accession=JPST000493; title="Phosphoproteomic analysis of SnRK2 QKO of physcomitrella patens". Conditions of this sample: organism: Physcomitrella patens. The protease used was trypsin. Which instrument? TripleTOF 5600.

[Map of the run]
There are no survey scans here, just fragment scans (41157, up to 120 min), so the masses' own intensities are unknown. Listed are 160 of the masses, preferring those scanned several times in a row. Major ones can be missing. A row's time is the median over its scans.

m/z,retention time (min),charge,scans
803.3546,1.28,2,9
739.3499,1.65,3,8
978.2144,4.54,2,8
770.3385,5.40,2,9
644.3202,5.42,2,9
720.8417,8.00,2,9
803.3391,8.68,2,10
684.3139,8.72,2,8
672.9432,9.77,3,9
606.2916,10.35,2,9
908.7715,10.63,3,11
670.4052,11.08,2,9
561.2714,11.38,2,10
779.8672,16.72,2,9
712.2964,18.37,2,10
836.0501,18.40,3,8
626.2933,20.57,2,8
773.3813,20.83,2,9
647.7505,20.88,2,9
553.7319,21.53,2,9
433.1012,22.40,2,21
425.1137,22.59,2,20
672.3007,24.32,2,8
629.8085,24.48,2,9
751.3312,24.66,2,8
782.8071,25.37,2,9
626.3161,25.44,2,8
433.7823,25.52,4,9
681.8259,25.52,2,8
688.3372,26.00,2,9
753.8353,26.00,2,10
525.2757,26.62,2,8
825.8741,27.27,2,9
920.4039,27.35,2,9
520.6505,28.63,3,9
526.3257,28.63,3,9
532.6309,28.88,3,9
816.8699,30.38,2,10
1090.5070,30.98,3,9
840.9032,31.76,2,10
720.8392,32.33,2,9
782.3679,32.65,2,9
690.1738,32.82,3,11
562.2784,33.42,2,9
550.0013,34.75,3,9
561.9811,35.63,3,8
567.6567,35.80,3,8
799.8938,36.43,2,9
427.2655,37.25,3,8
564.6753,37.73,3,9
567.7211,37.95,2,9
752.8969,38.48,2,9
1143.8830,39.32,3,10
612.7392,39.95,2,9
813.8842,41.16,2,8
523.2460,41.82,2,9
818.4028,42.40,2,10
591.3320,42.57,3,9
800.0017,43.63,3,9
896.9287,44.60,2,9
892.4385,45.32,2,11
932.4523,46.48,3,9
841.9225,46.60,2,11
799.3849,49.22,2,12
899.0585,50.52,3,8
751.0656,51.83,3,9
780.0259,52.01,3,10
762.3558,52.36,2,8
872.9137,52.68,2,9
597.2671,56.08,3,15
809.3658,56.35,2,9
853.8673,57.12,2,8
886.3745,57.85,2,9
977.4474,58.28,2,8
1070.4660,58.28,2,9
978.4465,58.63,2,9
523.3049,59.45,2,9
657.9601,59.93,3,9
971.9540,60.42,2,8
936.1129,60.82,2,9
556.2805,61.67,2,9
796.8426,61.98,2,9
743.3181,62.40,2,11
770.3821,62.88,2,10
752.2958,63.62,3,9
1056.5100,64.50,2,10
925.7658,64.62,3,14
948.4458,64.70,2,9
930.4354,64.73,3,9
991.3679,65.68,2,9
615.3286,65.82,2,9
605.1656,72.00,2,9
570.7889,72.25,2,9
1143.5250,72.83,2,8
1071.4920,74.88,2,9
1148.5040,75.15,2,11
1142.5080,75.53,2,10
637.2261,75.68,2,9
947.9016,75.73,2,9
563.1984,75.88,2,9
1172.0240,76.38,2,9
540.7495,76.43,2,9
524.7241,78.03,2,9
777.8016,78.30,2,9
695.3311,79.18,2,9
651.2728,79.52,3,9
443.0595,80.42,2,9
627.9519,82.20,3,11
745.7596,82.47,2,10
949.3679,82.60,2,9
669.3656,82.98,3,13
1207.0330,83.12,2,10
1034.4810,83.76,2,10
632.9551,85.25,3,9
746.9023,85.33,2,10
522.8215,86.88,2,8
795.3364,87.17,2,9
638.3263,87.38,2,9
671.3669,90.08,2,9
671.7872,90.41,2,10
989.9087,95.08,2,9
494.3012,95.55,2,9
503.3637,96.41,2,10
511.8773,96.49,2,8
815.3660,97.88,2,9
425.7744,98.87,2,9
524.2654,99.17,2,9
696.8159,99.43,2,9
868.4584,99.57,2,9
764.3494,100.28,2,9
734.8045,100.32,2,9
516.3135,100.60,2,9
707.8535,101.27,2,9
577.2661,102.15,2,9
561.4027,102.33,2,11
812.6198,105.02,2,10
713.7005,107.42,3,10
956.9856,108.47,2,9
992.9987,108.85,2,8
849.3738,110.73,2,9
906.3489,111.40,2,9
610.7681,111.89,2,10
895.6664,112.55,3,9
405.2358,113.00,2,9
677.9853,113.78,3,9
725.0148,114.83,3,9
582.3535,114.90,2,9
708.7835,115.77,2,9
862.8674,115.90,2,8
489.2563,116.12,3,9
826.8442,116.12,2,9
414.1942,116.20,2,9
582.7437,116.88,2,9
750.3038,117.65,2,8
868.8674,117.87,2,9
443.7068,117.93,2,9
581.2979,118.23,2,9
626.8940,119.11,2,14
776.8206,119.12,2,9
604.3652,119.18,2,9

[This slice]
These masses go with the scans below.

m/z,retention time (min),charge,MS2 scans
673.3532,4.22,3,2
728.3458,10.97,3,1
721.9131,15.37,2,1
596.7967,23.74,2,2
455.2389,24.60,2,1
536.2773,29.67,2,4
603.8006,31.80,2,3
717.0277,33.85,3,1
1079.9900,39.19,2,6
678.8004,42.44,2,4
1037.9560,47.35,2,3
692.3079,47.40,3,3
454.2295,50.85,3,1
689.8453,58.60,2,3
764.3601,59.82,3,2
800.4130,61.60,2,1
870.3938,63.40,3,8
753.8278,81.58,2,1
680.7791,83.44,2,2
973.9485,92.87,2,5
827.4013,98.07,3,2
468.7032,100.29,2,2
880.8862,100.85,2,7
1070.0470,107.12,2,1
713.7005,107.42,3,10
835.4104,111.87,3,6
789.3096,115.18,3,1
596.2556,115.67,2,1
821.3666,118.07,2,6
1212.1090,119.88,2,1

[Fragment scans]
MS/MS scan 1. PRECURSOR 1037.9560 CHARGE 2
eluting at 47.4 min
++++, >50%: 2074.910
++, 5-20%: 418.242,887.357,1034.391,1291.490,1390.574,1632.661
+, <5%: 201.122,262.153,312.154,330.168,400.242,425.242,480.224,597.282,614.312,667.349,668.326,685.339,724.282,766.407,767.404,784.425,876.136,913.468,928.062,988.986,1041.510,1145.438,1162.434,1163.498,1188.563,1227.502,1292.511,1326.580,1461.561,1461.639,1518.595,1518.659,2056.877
Candidate: DLTLNGAVEQM(ox)YDEM(ox)ASR, almost certain, 99%
Marked peaks: 262.153: y2 | 480.224: y4 | 724.282: y6 | 887.357: y7 | 1034.391: y8 | 1162.434: y9 | 1291.490: y10 | 1390.574: y11 | 1518.595: y13 | 1632.661: y14 | 330.168: b3 | 614.312: b6 | 685.339: b7 | 784.425: b8 | 913.468: b9 | 1041.510: b10 | 1188.563: b11 | 1145.438: y9-NH3 | 1227.502: y10-CH4SO | 312.154: b3-H2O | 425.242: b4-H2O | 597.282: b6-NH3 | 667.349: b7-H2O | 668.326: b7-NH3 | 766.407: b8-H2O | 767.404: b8-NH3 | 201.122: a2 | 2074.910: parent

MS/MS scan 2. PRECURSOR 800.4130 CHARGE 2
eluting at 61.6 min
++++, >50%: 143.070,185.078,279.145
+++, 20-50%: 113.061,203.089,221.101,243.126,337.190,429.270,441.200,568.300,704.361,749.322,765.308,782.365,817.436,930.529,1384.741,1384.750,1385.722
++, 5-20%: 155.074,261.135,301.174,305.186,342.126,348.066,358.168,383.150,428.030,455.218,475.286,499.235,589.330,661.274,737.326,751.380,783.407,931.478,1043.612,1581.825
Candidate: NTPDELLLDNGLGTK, almost certain, 99%
Marked peaks: 305.186: y3 | 475.286: y5 | 589.330: y6 | 704.361: y7 | 817.436: y8 | 930.529: y9 | 1043.612: y10 | 1384.741: y13

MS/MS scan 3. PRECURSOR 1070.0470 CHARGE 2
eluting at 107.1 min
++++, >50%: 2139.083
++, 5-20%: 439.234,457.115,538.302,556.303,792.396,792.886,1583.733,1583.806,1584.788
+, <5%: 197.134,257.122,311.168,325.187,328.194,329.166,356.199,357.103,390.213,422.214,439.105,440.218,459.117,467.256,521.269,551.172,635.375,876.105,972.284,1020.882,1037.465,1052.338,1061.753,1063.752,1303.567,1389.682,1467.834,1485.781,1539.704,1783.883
Candidate: AGQVTVPPPSAPAAATKPSS(ph)PK, less likely, 35% / AGQVTVPPPSAPAAATKPS(ph)SPK, less likely, 15% / AGQVTVPPPSAPAAAT(ph)KPSSPK, less likely, 5%
Marked peaks for the leading candidate: 1389.682: y14 | 1583.806: y16 | 792.396: y16++ | 1783.883: y18 | 257.122: b3 | 356.199: b4 | 556.303: b6 | 1485.781: y16-H3PO4 | 439.234: b5-H2O | 440.218: b5-NH3 | 538.302: b6-H2O | 2139.083: parent | 521.269: int(PPSAPA)

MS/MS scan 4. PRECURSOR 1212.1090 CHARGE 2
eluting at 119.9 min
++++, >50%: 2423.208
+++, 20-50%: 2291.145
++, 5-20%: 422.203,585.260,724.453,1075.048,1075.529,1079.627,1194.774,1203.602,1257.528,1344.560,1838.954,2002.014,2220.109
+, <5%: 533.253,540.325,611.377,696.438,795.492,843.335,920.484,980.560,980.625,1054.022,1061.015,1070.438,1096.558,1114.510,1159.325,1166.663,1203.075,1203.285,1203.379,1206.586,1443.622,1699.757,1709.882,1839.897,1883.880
Candidate: LVEVVAIANAVSGNKDEEYFAAN, almost certain, 99%
Marked peaks: 422.203: y4 | 585.260: y5 | 843.335: y7 | 1257.528: y11 | 1344.560: y12 | 1443.622: y13 | 1699.757: y16 | 1883.880: y18 | 611.377: b6 | 724.453: b7 | 795.492: b8 | 980.560: b10 | 1079.627: b11 | 1166.663: b12 | 1709.882: b17 | 1838.954: b18 | 2002.014: b19 | 1075.048: b20++ | 2220.109: b21 | 2291.145: b22 | 1203.075: parent-H2O++ | 1203.602: parent-NH3++ | 2423.208: parent

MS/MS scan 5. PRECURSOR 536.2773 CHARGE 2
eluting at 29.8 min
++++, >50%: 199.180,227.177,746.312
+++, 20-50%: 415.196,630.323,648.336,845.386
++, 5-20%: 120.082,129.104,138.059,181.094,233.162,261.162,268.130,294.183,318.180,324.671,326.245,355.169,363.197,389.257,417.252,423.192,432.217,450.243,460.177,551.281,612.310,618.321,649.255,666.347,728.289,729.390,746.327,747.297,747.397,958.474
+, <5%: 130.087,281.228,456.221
Candidate: ILVPTSS(ph)FK, more likely than not, 65% / ILVPTS(ph)SFK, less likely, 25% / ILVPT(ph)SSFK, less likely, 5%
Marked peaks for the leading candidate: 294.183: y2 | 649.255: y5 | 746.312: y6 | 845.386: y7 | 423.192: y7++ | 958.474: y8 | 227.177: b2 | 326.245: b3 | 129.104: y1-H2O | 130.087: y1-NH3 | 363.197: y3-H3PO4 | 450.243: y4-H3PO4 | 551.281: y5-H3PO4 | 648.336: y6-H3PO4 | 324.671: y6-H3PO4++ | 747.397: y7-H3PO4 | 199.180: a2 | 120.082: Imm-F

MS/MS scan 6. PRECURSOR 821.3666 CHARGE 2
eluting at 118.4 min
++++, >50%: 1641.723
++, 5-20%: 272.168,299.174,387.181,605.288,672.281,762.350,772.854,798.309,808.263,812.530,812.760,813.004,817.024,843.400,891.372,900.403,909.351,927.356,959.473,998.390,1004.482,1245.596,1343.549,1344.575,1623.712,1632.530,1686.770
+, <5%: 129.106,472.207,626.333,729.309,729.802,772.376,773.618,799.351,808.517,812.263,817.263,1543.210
Candidate: AINPTFAEGSQSS(ph)PR, more likely than not, 65% / AINPTFAEGS(ph)QSSPR, less likely, 15% / AINPTFAEGSQS(ph)SPR, less likely, 10%
Marked peaks for the leading candidate: 272.168: y2 | 798.309: y7 | 927.356: y8 | 998.390: y9 | 1343.549: y12 | 672.281: y12++ | 729.309: y13++ | 299.174: b3 | 909.351: y8-H2O | 900.403: y9-H3PO4 | 1245.596: y12-H3PO4 | 626.333: b6-H2O | 772.376: parent-H3PO4++ | 1641.723: parent

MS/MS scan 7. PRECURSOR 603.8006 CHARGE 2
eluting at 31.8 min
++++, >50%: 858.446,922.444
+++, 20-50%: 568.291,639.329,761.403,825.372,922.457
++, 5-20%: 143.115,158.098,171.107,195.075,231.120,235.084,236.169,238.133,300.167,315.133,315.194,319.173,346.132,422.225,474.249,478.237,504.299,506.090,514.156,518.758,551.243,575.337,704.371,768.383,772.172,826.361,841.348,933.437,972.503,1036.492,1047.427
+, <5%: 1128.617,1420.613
Candidate: GLNPGEAFM(ox)VR, almost certain, 99%
Marked peaks: 568.291: y4 | 639.329: y5 | 768.383: y6 | 922.444: y8 | 1036.492: y9 | 518.758: y9++ | 704.371: y6-CH4SO | 858.446: y8-CH4SO | 551.243: b6-NH3

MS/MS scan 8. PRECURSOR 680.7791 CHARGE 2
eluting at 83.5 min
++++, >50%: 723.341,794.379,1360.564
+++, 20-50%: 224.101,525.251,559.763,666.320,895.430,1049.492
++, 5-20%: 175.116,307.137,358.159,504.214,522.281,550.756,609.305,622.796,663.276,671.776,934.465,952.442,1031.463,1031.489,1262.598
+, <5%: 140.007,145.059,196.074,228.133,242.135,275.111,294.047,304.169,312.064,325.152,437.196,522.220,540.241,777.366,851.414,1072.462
Candidate: GSS(ph)PGTAGGSFAER, almost certain, 99%
Marked peaks: 175.116: y1 | 609.305: y5 | 666.320: y6 | 723.341: y7 | 794.379: y8 | 895.430: y9 | 952.442: y10 | 1049.492: y11 | 525.251: y11++ | 145.059: b2 | 312.064: b3 | 777.366: y8-NH3 | 1031.489: y11-H2O | 559.763: y12-H3PO4++ | 294.047: b3-H2O | 540.241: b7-H3PO4 | 671.776: parent-H2O++

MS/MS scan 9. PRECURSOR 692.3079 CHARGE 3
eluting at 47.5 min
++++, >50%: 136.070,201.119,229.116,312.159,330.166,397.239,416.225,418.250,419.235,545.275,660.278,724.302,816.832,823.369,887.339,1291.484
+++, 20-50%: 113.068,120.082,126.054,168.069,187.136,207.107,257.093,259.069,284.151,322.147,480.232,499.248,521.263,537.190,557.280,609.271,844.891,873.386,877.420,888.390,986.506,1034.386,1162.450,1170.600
The same neutral mass as scan 1, in a different charge state and at about the same time. The peaks in common include that scan's b3, y4, y7, y8, y9 and y10.
Candidate: DLTLNGAVEQM(ox)YDEM(ox)ASR, almost certain, 99%
Marked peaks: 480.232: y4 | 609.271: y5 | 724.302: y6 | 887.339: y7 | 1034.386: y8 | 1162.450: y9 | 1291.484: y10 | 816.832: y14++ | 873.386: y15++ | 229.116: b2 | 330.166: b3 | 416.225: y4-CH4SO | 312.159: b3-H2O

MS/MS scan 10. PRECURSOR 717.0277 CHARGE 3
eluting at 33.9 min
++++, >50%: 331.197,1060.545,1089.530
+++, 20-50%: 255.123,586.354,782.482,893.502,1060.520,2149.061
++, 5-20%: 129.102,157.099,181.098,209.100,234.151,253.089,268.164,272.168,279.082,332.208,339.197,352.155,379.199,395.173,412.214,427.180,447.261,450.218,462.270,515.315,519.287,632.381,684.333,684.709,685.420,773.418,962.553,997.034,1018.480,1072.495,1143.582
Candidate: GVDNPIVHDAAPT(ph)PVAAIPSK, highly likely, 90%
Marked peaks: 331.197: y3 | 515.315: y5 | 586.354: y6 | 685.420: y7 | 782.482: y8 | 1060.545: y10 | 157.099: b2 | 1018.480: b10 | 1089.530: b11 | 962.553: y10-H3PO4 | 1072.495: b11-NH3 | 129.102: a2 | 2149.061: parent | 268.164: int(PVA)

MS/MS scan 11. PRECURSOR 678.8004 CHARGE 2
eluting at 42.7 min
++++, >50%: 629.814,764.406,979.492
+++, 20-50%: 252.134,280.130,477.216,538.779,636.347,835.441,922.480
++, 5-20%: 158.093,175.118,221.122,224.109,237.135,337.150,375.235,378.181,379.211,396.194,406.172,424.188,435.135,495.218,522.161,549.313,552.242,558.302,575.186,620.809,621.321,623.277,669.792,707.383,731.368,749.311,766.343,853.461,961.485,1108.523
Candidate: (ac)-AS(ph)PGSAGASGLGFR, almost certain, 99%
Marked peaks: 175.118: y1 | 379.211: y3 | 549.313: y5 | 636.347: y6 | 707.383: y7 | 764.406: y8 | 835.441: y9 | 922.480: y10 | 979.492: y11 | 538.779: y12++ | 435.135: b4 | 522.161: b5 | 158.093: y1-NH3 | 961.485: y11-H2O | 280.130: b3-H3PO4 | 337.150: b4-H3PO4 | 424.188: b5-H3PO4 | 495.218: b6-H3PO4 | 575.186: b6-H2O | 552.242: b7-H3PO4 | 623.277: b8-H3PO4 | 629.814: parent-H3PO4++ | 669.792: parent-H2O++

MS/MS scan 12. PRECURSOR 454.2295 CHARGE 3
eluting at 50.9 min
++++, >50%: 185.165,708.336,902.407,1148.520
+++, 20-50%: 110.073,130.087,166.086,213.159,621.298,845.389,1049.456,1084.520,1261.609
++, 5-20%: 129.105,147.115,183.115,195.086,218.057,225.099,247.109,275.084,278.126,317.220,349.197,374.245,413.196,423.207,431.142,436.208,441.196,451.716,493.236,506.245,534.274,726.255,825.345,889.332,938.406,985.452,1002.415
Candidate: VIVM(ox)GHSSC(cam)GGIK, almost certain, 99%
Marked peaks: 147.115: y1 | 317.220: y3 | 374.245: y4 | 534.274: y5 | 621.298: y6 | 708.336: y7 | 845.389: y8 | 423.207: y8++ | 902.407: y9 | 451.716: y9++ | 1049.456: y10 | 1148.520: y11 | 1261.609: y12 | 213.159: b2 | 130.087: y1-NH3 | 985.452: y10-CH4SO | 1084.520: y11-CH4SO | 185.165: a2 | 225.099: int(HS) | 275.084: int(C(cam)GG) | 441.196: int(VM(ox)GH) | 110.073: Imm-H

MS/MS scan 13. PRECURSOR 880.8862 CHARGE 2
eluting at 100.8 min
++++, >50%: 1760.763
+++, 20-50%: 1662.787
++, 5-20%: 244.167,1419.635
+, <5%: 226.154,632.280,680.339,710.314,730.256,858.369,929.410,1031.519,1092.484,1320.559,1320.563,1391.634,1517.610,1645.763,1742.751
Candidate: YAS(ph)GRDPEAYNNVPK, almost certain, 99%
Marked peaks: 244.167: y2 | 1031.519: y9 | 680.339: y12++ | 730.256: b6 | 1517.610: b13 | 226.154: y2-H2O | 632.280: b6-H3PO4 | 858.369: b8-H3PO4 | 929.410: b9-H3PO4 | 1092.484: b10-H3PO4 | 1320.559: b12-H3PO4 | 1419.635: b13-H3PO4 | 710.314: b13-H3PO4++ | 1760.763: parent

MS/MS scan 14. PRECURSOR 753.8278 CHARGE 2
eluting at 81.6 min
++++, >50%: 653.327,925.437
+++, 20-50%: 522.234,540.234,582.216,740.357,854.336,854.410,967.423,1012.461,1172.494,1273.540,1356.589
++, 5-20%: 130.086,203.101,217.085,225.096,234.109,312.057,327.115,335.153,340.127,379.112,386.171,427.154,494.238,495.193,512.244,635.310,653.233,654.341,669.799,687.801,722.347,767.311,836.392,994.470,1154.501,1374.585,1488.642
Candidate: HSDSIISNASC(cam)TTN, almost certain, 99%
Marked peaks: 234.109: y2 | 335.153: y3 | 495.193: y4 | 582.216: y5 | 767.311: y7 | 854.336: y8 | 967.423: y9 | 225.096: b2 | 340.127: b3 | 427.154: b4 | 540.234: b5 | 653.327: b6 | 740.357: b7 | 854.410: b8 | 925.437: b9 | 1012.461: b10 | 1172.494: b11 | 1273.540: b12 | 1374.585: b13 | 687.801: b13++ | 217.085: y2-NH3 | 522.234: b5-H2O | 635.310: b6-H2O | 722.347: b7-H2O | 836.392: b8-H2O | 994.470: b10-H2O | 1154.501: b11-H2O | 1356.589: b13-H2O | 512.244: a5 | 203.101: int(TT)

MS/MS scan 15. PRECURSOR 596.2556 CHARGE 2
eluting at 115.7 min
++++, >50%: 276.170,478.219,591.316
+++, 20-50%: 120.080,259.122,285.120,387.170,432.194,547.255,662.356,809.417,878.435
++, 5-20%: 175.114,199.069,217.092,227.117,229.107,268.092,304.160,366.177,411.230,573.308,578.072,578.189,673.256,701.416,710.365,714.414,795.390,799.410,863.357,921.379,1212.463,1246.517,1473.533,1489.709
Candidate: TNS(ph)FALSDTR, highly likely, 90% / T(ph)NSFALSDTR, less likely, 5%
Marked peaks for the leading candidate: 276.170: y2 | 591.316: y5 | 662.356: y6 | 809.417: y7 | 573.308: y5-H2O | 878.435: y8-H3PO4 | 285.120: b3-H3PO4 | 432.194: b4-H3PO4 | 120.080: Imm-F

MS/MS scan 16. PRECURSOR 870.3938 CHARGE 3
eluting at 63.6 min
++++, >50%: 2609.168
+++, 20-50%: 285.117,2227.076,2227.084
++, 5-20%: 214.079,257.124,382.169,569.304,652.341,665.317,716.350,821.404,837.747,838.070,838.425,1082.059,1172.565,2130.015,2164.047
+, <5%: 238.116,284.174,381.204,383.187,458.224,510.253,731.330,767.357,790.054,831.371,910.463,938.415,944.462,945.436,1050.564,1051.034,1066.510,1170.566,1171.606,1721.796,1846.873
Candidate: S(ph)GSAPPSVEGSLAAM(ox)GGLLDM(ox)PTSHK, more likely than not, 65% / SGS(ph)APPSVEGSLAAM(ox)GGLLDM(ox)PTSHK, less likely, 25%
Marked peaks for the leading candidate: 284.174: y2 | 569.304: y5 | 716.350: y6 | 831.371: y7 | 944.462: y8 | 1846.873: y18 | 2130.015: y21 | 2227.076: y22 | 652.341: y6-CH4SO | 1050.564: y10-CH4SO | 214.079: b3-H3PO4 | 285.117: b4-H3PO4 | 382.169: b5-H3PO4 | 665.317: b8-H3PO4 | 938.415: b11-H3PO4 | 837.747: parent-H3PO4+++ | 2609.168: parent

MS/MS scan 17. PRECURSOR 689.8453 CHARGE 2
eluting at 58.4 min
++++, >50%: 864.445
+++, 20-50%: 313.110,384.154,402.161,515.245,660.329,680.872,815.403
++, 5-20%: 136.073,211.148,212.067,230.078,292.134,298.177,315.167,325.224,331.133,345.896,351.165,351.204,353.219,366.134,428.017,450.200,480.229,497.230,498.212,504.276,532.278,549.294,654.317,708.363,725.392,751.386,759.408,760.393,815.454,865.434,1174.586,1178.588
Candidate: DNTALPISAYQVS, highly likely, 85%
Marked peaks: 654.317: y6 | 864.445: y8 | 230.078: b2 | 402.161: b4 | 515.245: b5 | 725.392: b7 | 1174.586: b11 | 315.167: y3-H2O | 212.067: b2-H2O | 313.110: b3-H2O | 384.154: b4-H2O | 497.230: b5-H2O | 498.212: b5-NH3 | 708.363: b7-NH3 | 865.434: b9-H2O | 298.177: int(PIS) | 450.200: int(SAYQ) | 532.278: int(PISAY) | 136.073: Imm-Y

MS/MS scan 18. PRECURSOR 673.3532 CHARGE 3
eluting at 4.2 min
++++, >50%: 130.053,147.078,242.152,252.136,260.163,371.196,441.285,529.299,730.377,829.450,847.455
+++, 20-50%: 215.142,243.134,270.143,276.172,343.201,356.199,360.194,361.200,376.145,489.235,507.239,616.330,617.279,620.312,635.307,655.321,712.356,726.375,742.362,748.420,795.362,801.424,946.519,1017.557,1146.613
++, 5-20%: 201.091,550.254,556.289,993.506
Candidate: GALEYTIVVAEAANSPATLQ, almost certain, 99%
Marked peaks: 147.078: y1 | 260.163: y2 | 529.299: y5 | 616.330: y6 | 730.377: y7 | 801.424: y8 | 242.152: b3 | 371.196: b4 | 635.307: b6 | 847.455: b8 | 946.519: b9 | 1017.557: b10 | 1146.613: b11 | 130.053: y1-NH3 | 243.134: y2-NH3 | 343.201: y3-H2O | 712.356: y7-H2O | 829.450: b8-H2O | 215.142: int(TI)

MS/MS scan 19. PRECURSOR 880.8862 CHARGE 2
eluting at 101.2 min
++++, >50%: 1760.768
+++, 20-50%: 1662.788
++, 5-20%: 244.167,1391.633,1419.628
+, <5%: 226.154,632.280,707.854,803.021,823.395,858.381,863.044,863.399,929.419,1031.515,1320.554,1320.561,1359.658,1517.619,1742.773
Same precursor as scan 13 and at about the same time. Recurring here: that scan's b13, y2 and y9.
Candidate: YAS(ph)GRDPEAYNNVPK, highly likely, 90%
Marked peaks: 244.167: y2 | 1031.515: y9 | 1359.658: y12 | 1517.619: b13 | 226.154: y2-H2O | 632.280: b6-H3PO4 | 858.381: b8-H3PO4 | 929.419: b9-H3PO4 | 1320.561: b12-H3PO4 | 1419.628: b13-H3PO4 | 1760.768: parent

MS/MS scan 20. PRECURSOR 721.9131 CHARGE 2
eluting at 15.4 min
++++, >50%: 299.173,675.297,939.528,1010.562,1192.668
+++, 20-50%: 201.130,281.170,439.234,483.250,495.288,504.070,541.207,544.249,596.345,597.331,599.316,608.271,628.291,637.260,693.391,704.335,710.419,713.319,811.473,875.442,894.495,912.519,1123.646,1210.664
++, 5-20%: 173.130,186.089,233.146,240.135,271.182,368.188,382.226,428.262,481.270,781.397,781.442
Candidate: NALLGGALTGAALSLT, almost certain, 99%
Marked peaks: 233.146: y2 | 186.089: b2 | 299.173: b3 | 597.331: b7 | 710.419: b8 | 811.473: b9 | 939.528: b11 | 1010.562: b12 | 1123.646: b13 | 1210.664: b14 | 693.391: b8-NH3 | 1192.668: b14-H2O

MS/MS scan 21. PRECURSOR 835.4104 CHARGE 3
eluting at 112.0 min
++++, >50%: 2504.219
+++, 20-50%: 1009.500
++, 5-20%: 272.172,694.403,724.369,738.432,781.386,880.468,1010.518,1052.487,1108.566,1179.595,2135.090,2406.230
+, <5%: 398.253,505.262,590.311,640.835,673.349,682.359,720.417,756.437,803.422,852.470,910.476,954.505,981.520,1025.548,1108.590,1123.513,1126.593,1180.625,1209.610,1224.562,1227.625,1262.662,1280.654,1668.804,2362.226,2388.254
Candidate: RLAGPNDGVEVATTASEPAKTS(ph)PR, highly likely, 85% / RLAGPNDGVEVATTAS(ph)EPAKTSPR, less likely, 10% / RLAGPNDGVEVATTASEPAKT(ph)SPR, less likely, 5%
Marked peaks for the leading candidate: 272.172: y2 | 1052.487: y9 | 1123.513: y10 | 1224.562: y11 | 398.253: b4 | 724.369: b7 | 781.386: b8 | 880.468: b9 | 1009.500: b10 | 505.262: b10++ | 1108.566: b11 | 1179.595: b12 | 590.311: b12++ | 1280.654: b13 | 640.835: b13++ | 1668.804: b17 | 738.432: y7-H3PO4 | 954.505: y9-H3PO4 | 1025.548: y10-H3PO4 | 1126.593: y11-H3PO4 | 1227.625: y12-H3PO4 | 1262.662: b13-H2O | 682.359: b14-H2O++ | 2135.090: b22-H3PO4 | 852.470: a9 | 2504.219: parent

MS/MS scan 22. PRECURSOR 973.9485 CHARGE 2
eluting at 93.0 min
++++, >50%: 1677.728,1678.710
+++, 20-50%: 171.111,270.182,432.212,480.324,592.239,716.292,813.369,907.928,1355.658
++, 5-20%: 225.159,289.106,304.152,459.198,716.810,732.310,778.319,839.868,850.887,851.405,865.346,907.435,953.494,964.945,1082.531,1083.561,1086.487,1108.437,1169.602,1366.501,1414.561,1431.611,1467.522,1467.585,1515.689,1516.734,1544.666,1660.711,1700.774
Candidate: GLVPLTGSNNESWC(cam)QGLD, almost certain, 99%
Marked peaks: 304.152: y3 | 432.212: y4 | 592.239: y5 | 778.319: y6 | 865.346: y7 | 1108.437: y9 | 1467.585: y13 | 1677.728: y15 | 171.111: b2 | 270.182: b3 | 480.324: b5 | 953.494: b10 | 1082.531: b11 | 1169.602: b12 | 1355.658: b13 | 1515.689: b14 | 1700.774: b16 | 1660.711: y15-NH3 | 964.945: parent-H2O++

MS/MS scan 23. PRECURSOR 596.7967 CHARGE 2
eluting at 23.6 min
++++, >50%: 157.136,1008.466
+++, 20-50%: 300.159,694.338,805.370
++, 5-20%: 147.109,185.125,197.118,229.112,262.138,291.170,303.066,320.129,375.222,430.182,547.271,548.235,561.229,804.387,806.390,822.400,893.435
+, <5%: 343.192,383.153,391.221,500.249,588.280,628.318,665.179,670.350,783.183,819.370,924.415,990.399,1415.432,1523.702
Candidate: AIDAQFGDLDK, almost certain, 99%
Marked peaks: 262.138: y2 | 375.222: y3 | 547.271: y5 | 694.338: y6 | 822.400: y7 | 893.435: y8 | 1008.466: y9 | 185.125: b2 | 300.159: b3 | 804.387: y7-H2O | 805.370: y7-NH3 | 628.318: b6-H2O | 157.136: a2 | 588.280: parent-NH3++

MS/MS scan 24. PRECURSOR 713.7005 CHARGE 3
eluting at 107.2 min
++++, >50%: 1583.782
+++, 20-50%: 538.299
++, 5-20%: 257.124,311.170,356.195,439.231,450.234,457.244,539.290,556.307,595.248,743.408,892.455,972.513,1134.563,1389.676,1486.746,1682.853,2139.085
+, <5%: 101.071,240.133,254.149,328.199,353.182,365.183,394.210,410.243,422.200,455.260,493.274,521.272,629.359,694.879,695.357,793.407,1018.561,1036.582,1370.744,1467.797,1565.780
Candidate: AGQVTVPPPSAPAAATKPSS(ph)PK, more likely than not, 75% / AGQVTVPPPSAPAAATKPS(ph)SPK, less likely, 15%
Marked peaks for the leading candidate: 595.248: y5 | 1134.563: y11 | 1389.676: y14 | 1486.746: y15 | 1583.782: y16 | 1682.853: y17 | 892.455: y18++ | 257.124: b3 | 356.195: b4 | 457.244: b5 | 556.307: b6 | 1036.582: y11-H3PO4 | 694.879: y15-H3PO4++ | 1565.780: y16-H2O | 743.408: y16-H3PO4++ | 439.231: b5-H2O | 538.299: b6-H2O | 539.290: b6-NH3 | 101.071: a2 | 328.199: a4 | 2139.085: parent | 240.133: int(APA) | 311.170: int(APAA) | 353.182: int(PPSA) | 450.234: int(PPPSA) | 521.272: int(PPSAPA)

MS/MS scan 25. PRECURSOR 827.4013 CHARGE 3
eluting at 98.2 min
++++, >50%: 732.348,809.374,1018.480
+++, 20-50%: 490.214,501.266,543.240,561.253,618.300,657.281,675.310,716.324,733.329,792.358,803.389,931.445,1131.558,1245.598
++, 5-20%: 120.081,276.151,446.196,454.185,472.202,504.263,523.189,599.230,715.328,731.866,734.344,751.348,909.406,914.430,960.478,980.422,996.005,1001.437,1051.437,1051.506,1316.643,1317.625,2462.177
Candidate: STETAAGGYAAALANLSQANNDLEK, almost certain, 99%
Marked peaks: 276.151: y2 | 504.263: y4 | 618.300: y5 | 732.348: y6 | 803.389: y7 | 931.445: y8 | 1018.480: y9 | 1131.558: y10 | 1245.598: y11 | 1316.643: y12 | 960.478: y19++ | 996.005: y20++ | 490.214: b5 | 561.253: b6 | 909.406: b10 | 980.422: b11 | 715.328: y6-NH3 | 914.430: y8-NH3 | 1001.437: y9-NH3 | 472.202: b5-H2O | 543.240: b6-H2O | 657.281: b8-H2O

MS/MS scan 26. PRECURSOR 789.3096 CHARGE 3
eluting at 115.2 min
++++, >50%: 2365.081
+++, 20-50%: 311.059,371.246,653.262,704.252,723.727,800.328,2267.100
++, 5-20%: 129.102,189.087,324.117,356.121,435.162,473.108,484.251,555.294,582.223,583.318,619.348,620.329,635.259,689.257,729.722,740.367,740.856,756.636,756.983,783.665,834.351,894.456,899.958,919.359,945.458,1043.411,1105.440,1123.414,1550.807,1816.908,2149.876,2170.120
Candidate: SESGGGDVTM(ox)GEAENEFAGS(ph)PNK, highly likely, 90%
Marked peaks: 582.223: y5 | 653.262: y6 | 800.328: y7 | 1043.411: y9 | 1123.414: b12 | 129.102: y1-H2O | 484.251: y5-H3PO4 | 189.087: a2

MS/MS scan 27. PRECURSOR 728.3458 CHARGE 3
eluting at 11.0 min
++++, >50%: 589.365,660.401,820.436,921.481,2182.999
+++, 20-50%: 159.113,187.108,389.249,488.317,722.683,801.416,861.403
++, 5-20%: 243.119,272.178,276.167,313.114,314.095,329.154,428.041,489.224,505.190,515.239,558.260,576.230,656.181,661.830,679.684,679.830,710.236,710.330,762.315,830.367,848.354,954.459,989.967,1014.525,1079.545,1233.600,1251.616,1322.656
Candidate: SVASSTNDVAGDGTTC(cam)ATVLTR, almost certain, 99%
Marked peaks: 276.167: y2 | 389.249: y3 | 488.317: y4 | 589.365: y5 | 660.401: y6 | 820.436: y7 | 921.481: y8 | 1079.545: y10 | 1251.616: y12 | 1322.656: y13 | 661.830: y13++ | 187.108: b2 | 762.315: b8 | 861.403: b9 | 1233.600: y12-H2O | 954.459: y19-H2O++ | 989.967: y20-H2O++ | 515.239: b6-H2O | 159.113: a2 | 722.683: parent-NH3+++

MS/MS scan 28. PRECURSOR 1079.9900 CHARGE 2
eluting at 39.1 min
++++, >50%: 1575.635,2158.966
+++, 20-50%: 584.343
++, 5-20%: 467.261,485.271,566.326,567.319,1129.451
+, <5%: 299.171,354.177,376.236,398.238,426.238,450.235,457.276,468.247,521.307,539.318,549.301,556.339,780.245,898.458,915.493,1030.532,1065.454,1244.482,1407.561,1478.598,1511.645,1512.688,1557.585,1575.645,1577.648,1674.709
Candidate: SVANLVPAYDPSM(ox)ENGPHGTS, highly likely, 85%
Marked peaks: 1129.451: y11 | 1244.482: y12 | 1407.561: y13 | 1478.598: y14 | 1575.635: y15 | 1674.709: y16 | 485.271: b5 | 584.343: b6 | 915.493: b9 | 1030.532: b10 | 1065.454: y11-CH4SO | 1511.645: y15-CH4SO | 354.177: b4-H2O | 467.261: b5-H2O | 468.247: b5-NH3 | 566.326: b6-H2O | 567.319: b6-NH3 | 898.458: b9-NH3 | 457.276: a5 | 2158.966: parent | 299.171: int(ANL) | 398.238: int(VANL)

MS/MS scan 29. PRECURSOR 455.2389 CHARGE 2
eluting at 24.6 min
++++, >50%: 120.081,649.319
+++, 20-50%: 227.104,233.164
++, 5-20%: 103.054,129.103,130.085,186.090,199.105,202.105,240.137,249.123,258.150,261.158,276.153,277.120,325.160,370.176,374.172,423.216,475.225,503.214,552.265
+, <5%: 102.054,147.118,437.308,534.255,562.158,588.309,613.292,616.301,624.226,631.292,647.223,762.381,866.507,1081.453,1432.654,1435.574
Candidate: FLPEFEK, highly likely, 95%
Marked peaks: 276.153: y2 | 423.216: y3 | 552.265: y4 | 649.319: y5 | 325.160: y5++ | 261.158: b2 | 129.103: y1-H2O | 130.085: y1-NH3 | 258.150: y2-H2O | 534.255: y4-H2O | 631.292: y5-H2O | 616.301: b5-H2O | 233.164: a2 | 102.054: Imm-E | 120.081: Imm-F

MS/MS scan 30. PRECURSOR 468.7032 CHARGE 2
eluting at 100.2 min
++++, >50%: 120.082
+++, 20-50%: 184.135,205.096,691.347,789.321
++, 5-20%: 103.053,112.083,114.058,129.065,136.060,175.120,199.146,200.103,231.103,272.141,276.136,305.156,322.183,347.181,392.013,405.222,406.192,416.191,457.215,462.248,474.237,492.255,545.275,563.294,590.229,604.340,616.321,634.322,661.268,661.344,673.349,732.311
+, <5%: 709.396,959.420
Candidate: FGAAST(ph)FR, highly likely, 85% / FGAAS(ph)TFR, less likely, 10%
Marked peaks for the leading candidate: 175.120: y1 | 322.183: y2 | 590.229: y4 | 661.268: y5 | 732.311: y6 | 789.321: y7 | 205.096: b2 | 276.136: b3 | 305.156: y2-NH3 | 405.222: y3-H3PO4 | 492.255: y4-H3PO4 | 563.294: y5-H3PO4 | 634.322: y6-H3PO4 | 691.347: y7-H3PO4 | 416.191: b5-H2O | 129.065: int(GA) | 200.103: int(GAA) | 120.082: Imm-F

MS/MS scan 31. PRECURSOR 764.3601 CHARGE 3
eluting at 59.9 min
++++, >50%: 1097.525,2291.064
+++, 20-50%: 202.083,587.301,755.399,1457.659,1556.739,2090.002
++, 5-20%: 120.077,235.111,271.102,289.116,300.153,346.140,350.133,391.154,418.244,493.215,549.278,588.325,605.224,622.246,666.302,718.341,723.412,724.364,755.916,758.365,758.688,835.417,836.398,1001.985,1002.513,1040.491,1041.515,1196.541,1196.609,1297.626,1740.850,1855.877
Candidate: SNSFDAIVC(cam)TVGGGTTHPEVDK, almost certain, 99%
Marked peaks: 587.301: y5 | 724.364: y6 | 1040.491: y10 | 1097.525: y11 | 1196.609: y12 | 1297.626: y13 | 1457.659: y14 | 1556.739: y15 | 835.417: y16++ | 1740.850: y17 | 1855.877: y18 | 1001.985: y19++ | 2090.002: y20 | 202.083: b2 | 289.116: b3 | 622.246: b6 | 271.102: b3-H2O | 605.224: b6-NH3 | 758.365: parent-H2O+++ | 758.688: parent-NH3+++ | 2291.064: parent | 300.153: int(DAI) | 350.133: int(SFD)

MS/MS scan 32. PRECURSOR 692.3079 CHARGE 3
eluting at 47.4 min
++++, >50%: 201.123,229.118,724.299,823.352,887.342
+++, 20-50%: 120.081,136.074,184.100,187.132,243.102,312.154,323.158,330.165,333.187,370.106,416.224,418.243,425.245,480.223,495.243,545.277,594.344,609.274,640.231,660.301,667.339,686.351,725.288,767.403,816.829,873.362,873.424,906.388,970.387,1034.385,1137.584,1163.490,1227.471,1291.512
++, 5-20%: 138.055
Same precursor as scan 9 and at about the same time. Recurring here: that scan's b3, y4, y5, y6, y7, y8, y10 and y14++.
Candidate: DLTLNGAVEQM(ox)YDEM(ox)ASR, almost certain, 99%
Marked peaks: 333.187: y3 | 480.223: y4 | 609.274: y5 | 724.299: y6 | 887.342: y7 | 1034.385: y8 | 1291.512: y10 | 816.829: y14++ | 873.362: y15++ | 229.118: b2 | 330.165: b3 | 416.224: y4-CH4SO | 823.352: y7-CH4SO | 970.387: y8-CH4SO | 312.154: b3-H2O | 425.245: b4-H2O | 667.339: b7-H2O | 767.403: b8-NH3 | 201.123: a2 | 136.074: Imm-Y

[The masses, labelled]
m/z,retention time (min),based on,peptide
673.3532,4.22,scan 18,GALEYTIVVAEAANSPATLQ
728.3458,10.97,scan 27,SVASSTNDVAGDGTTC(cam)ATVLTR
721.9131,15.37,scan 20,NALLGGALTGAALSLT
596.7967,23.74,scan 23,AIDAQFGDLDK
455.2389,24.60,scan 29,FLPEFEK
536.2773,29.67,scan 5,ILVPTSS(ph)FK (site uncertain)
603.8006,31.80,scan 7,GLNPGEAFM(ox)VR
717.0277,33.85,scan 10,GVDNPIVHDAAPT(ph)PVAAIPSK
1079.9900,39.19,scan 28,SVANLVPAYDPSM(ox)ENGPHGTS
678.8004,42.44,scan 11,(ac)-AS(ph)PGSAGASGLGFR
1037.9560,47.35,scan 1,DLTLNGAVEQM(ox)YDEM(ox)ASR
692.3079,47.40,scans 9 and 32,DLTLNGAVEQM(ox)YDEM(ox)ASR
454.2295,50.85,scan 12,VIVM(ox)GHSSC(cam)GGIK
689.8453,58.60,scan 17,DNTALPISAYQVS
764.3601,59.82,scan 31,SNSFDAIVC(cam)TVGGGTTHPEVDK
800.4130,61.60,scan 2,NTPDELLLDNGLGTK
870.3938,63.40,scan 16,S(ph)GSAPPSVEGSLAAM(ox)GGLLDM(ox)PTSHK (site uncertain)
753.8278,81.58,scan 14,HSDSIISNASC(cam)TTN
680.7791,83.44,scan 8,GSS(ph)PGTAGGSFAER
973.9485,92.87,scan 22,GLVPLTGSNNESWC(cam)QGLD
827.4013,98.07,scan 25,STETAAGGYAAALANLSQANNDLEK
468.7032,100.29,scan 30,FGAAST(ph)FR (site uncertain)
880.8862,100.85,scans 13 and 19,YAS(ph)GRDPEAYNNVPK
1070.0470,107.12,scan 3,AGQVTVPPPSAPAAATKPSS(ph)PK (only a guess)
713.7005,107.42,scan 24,AGQVTVPPPSAPAAATKPSS(ph)PK (site uncertain)
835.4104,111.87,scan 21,RLAGPNDGVEVATTASEPAKTS(ph)PR (site uncertain)
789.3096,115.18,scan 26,SESGGGDVTM(ox)GEAENEFAGS(ph)PNK
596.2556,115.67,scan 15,TNS(ph)FALSDTR (site uncertain)
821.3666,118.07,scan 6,AINPTFAEGSQSS(ph)PR (site uncertain)
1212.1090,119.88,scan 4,LVEVVAIANAVSGNKDEEYFAAN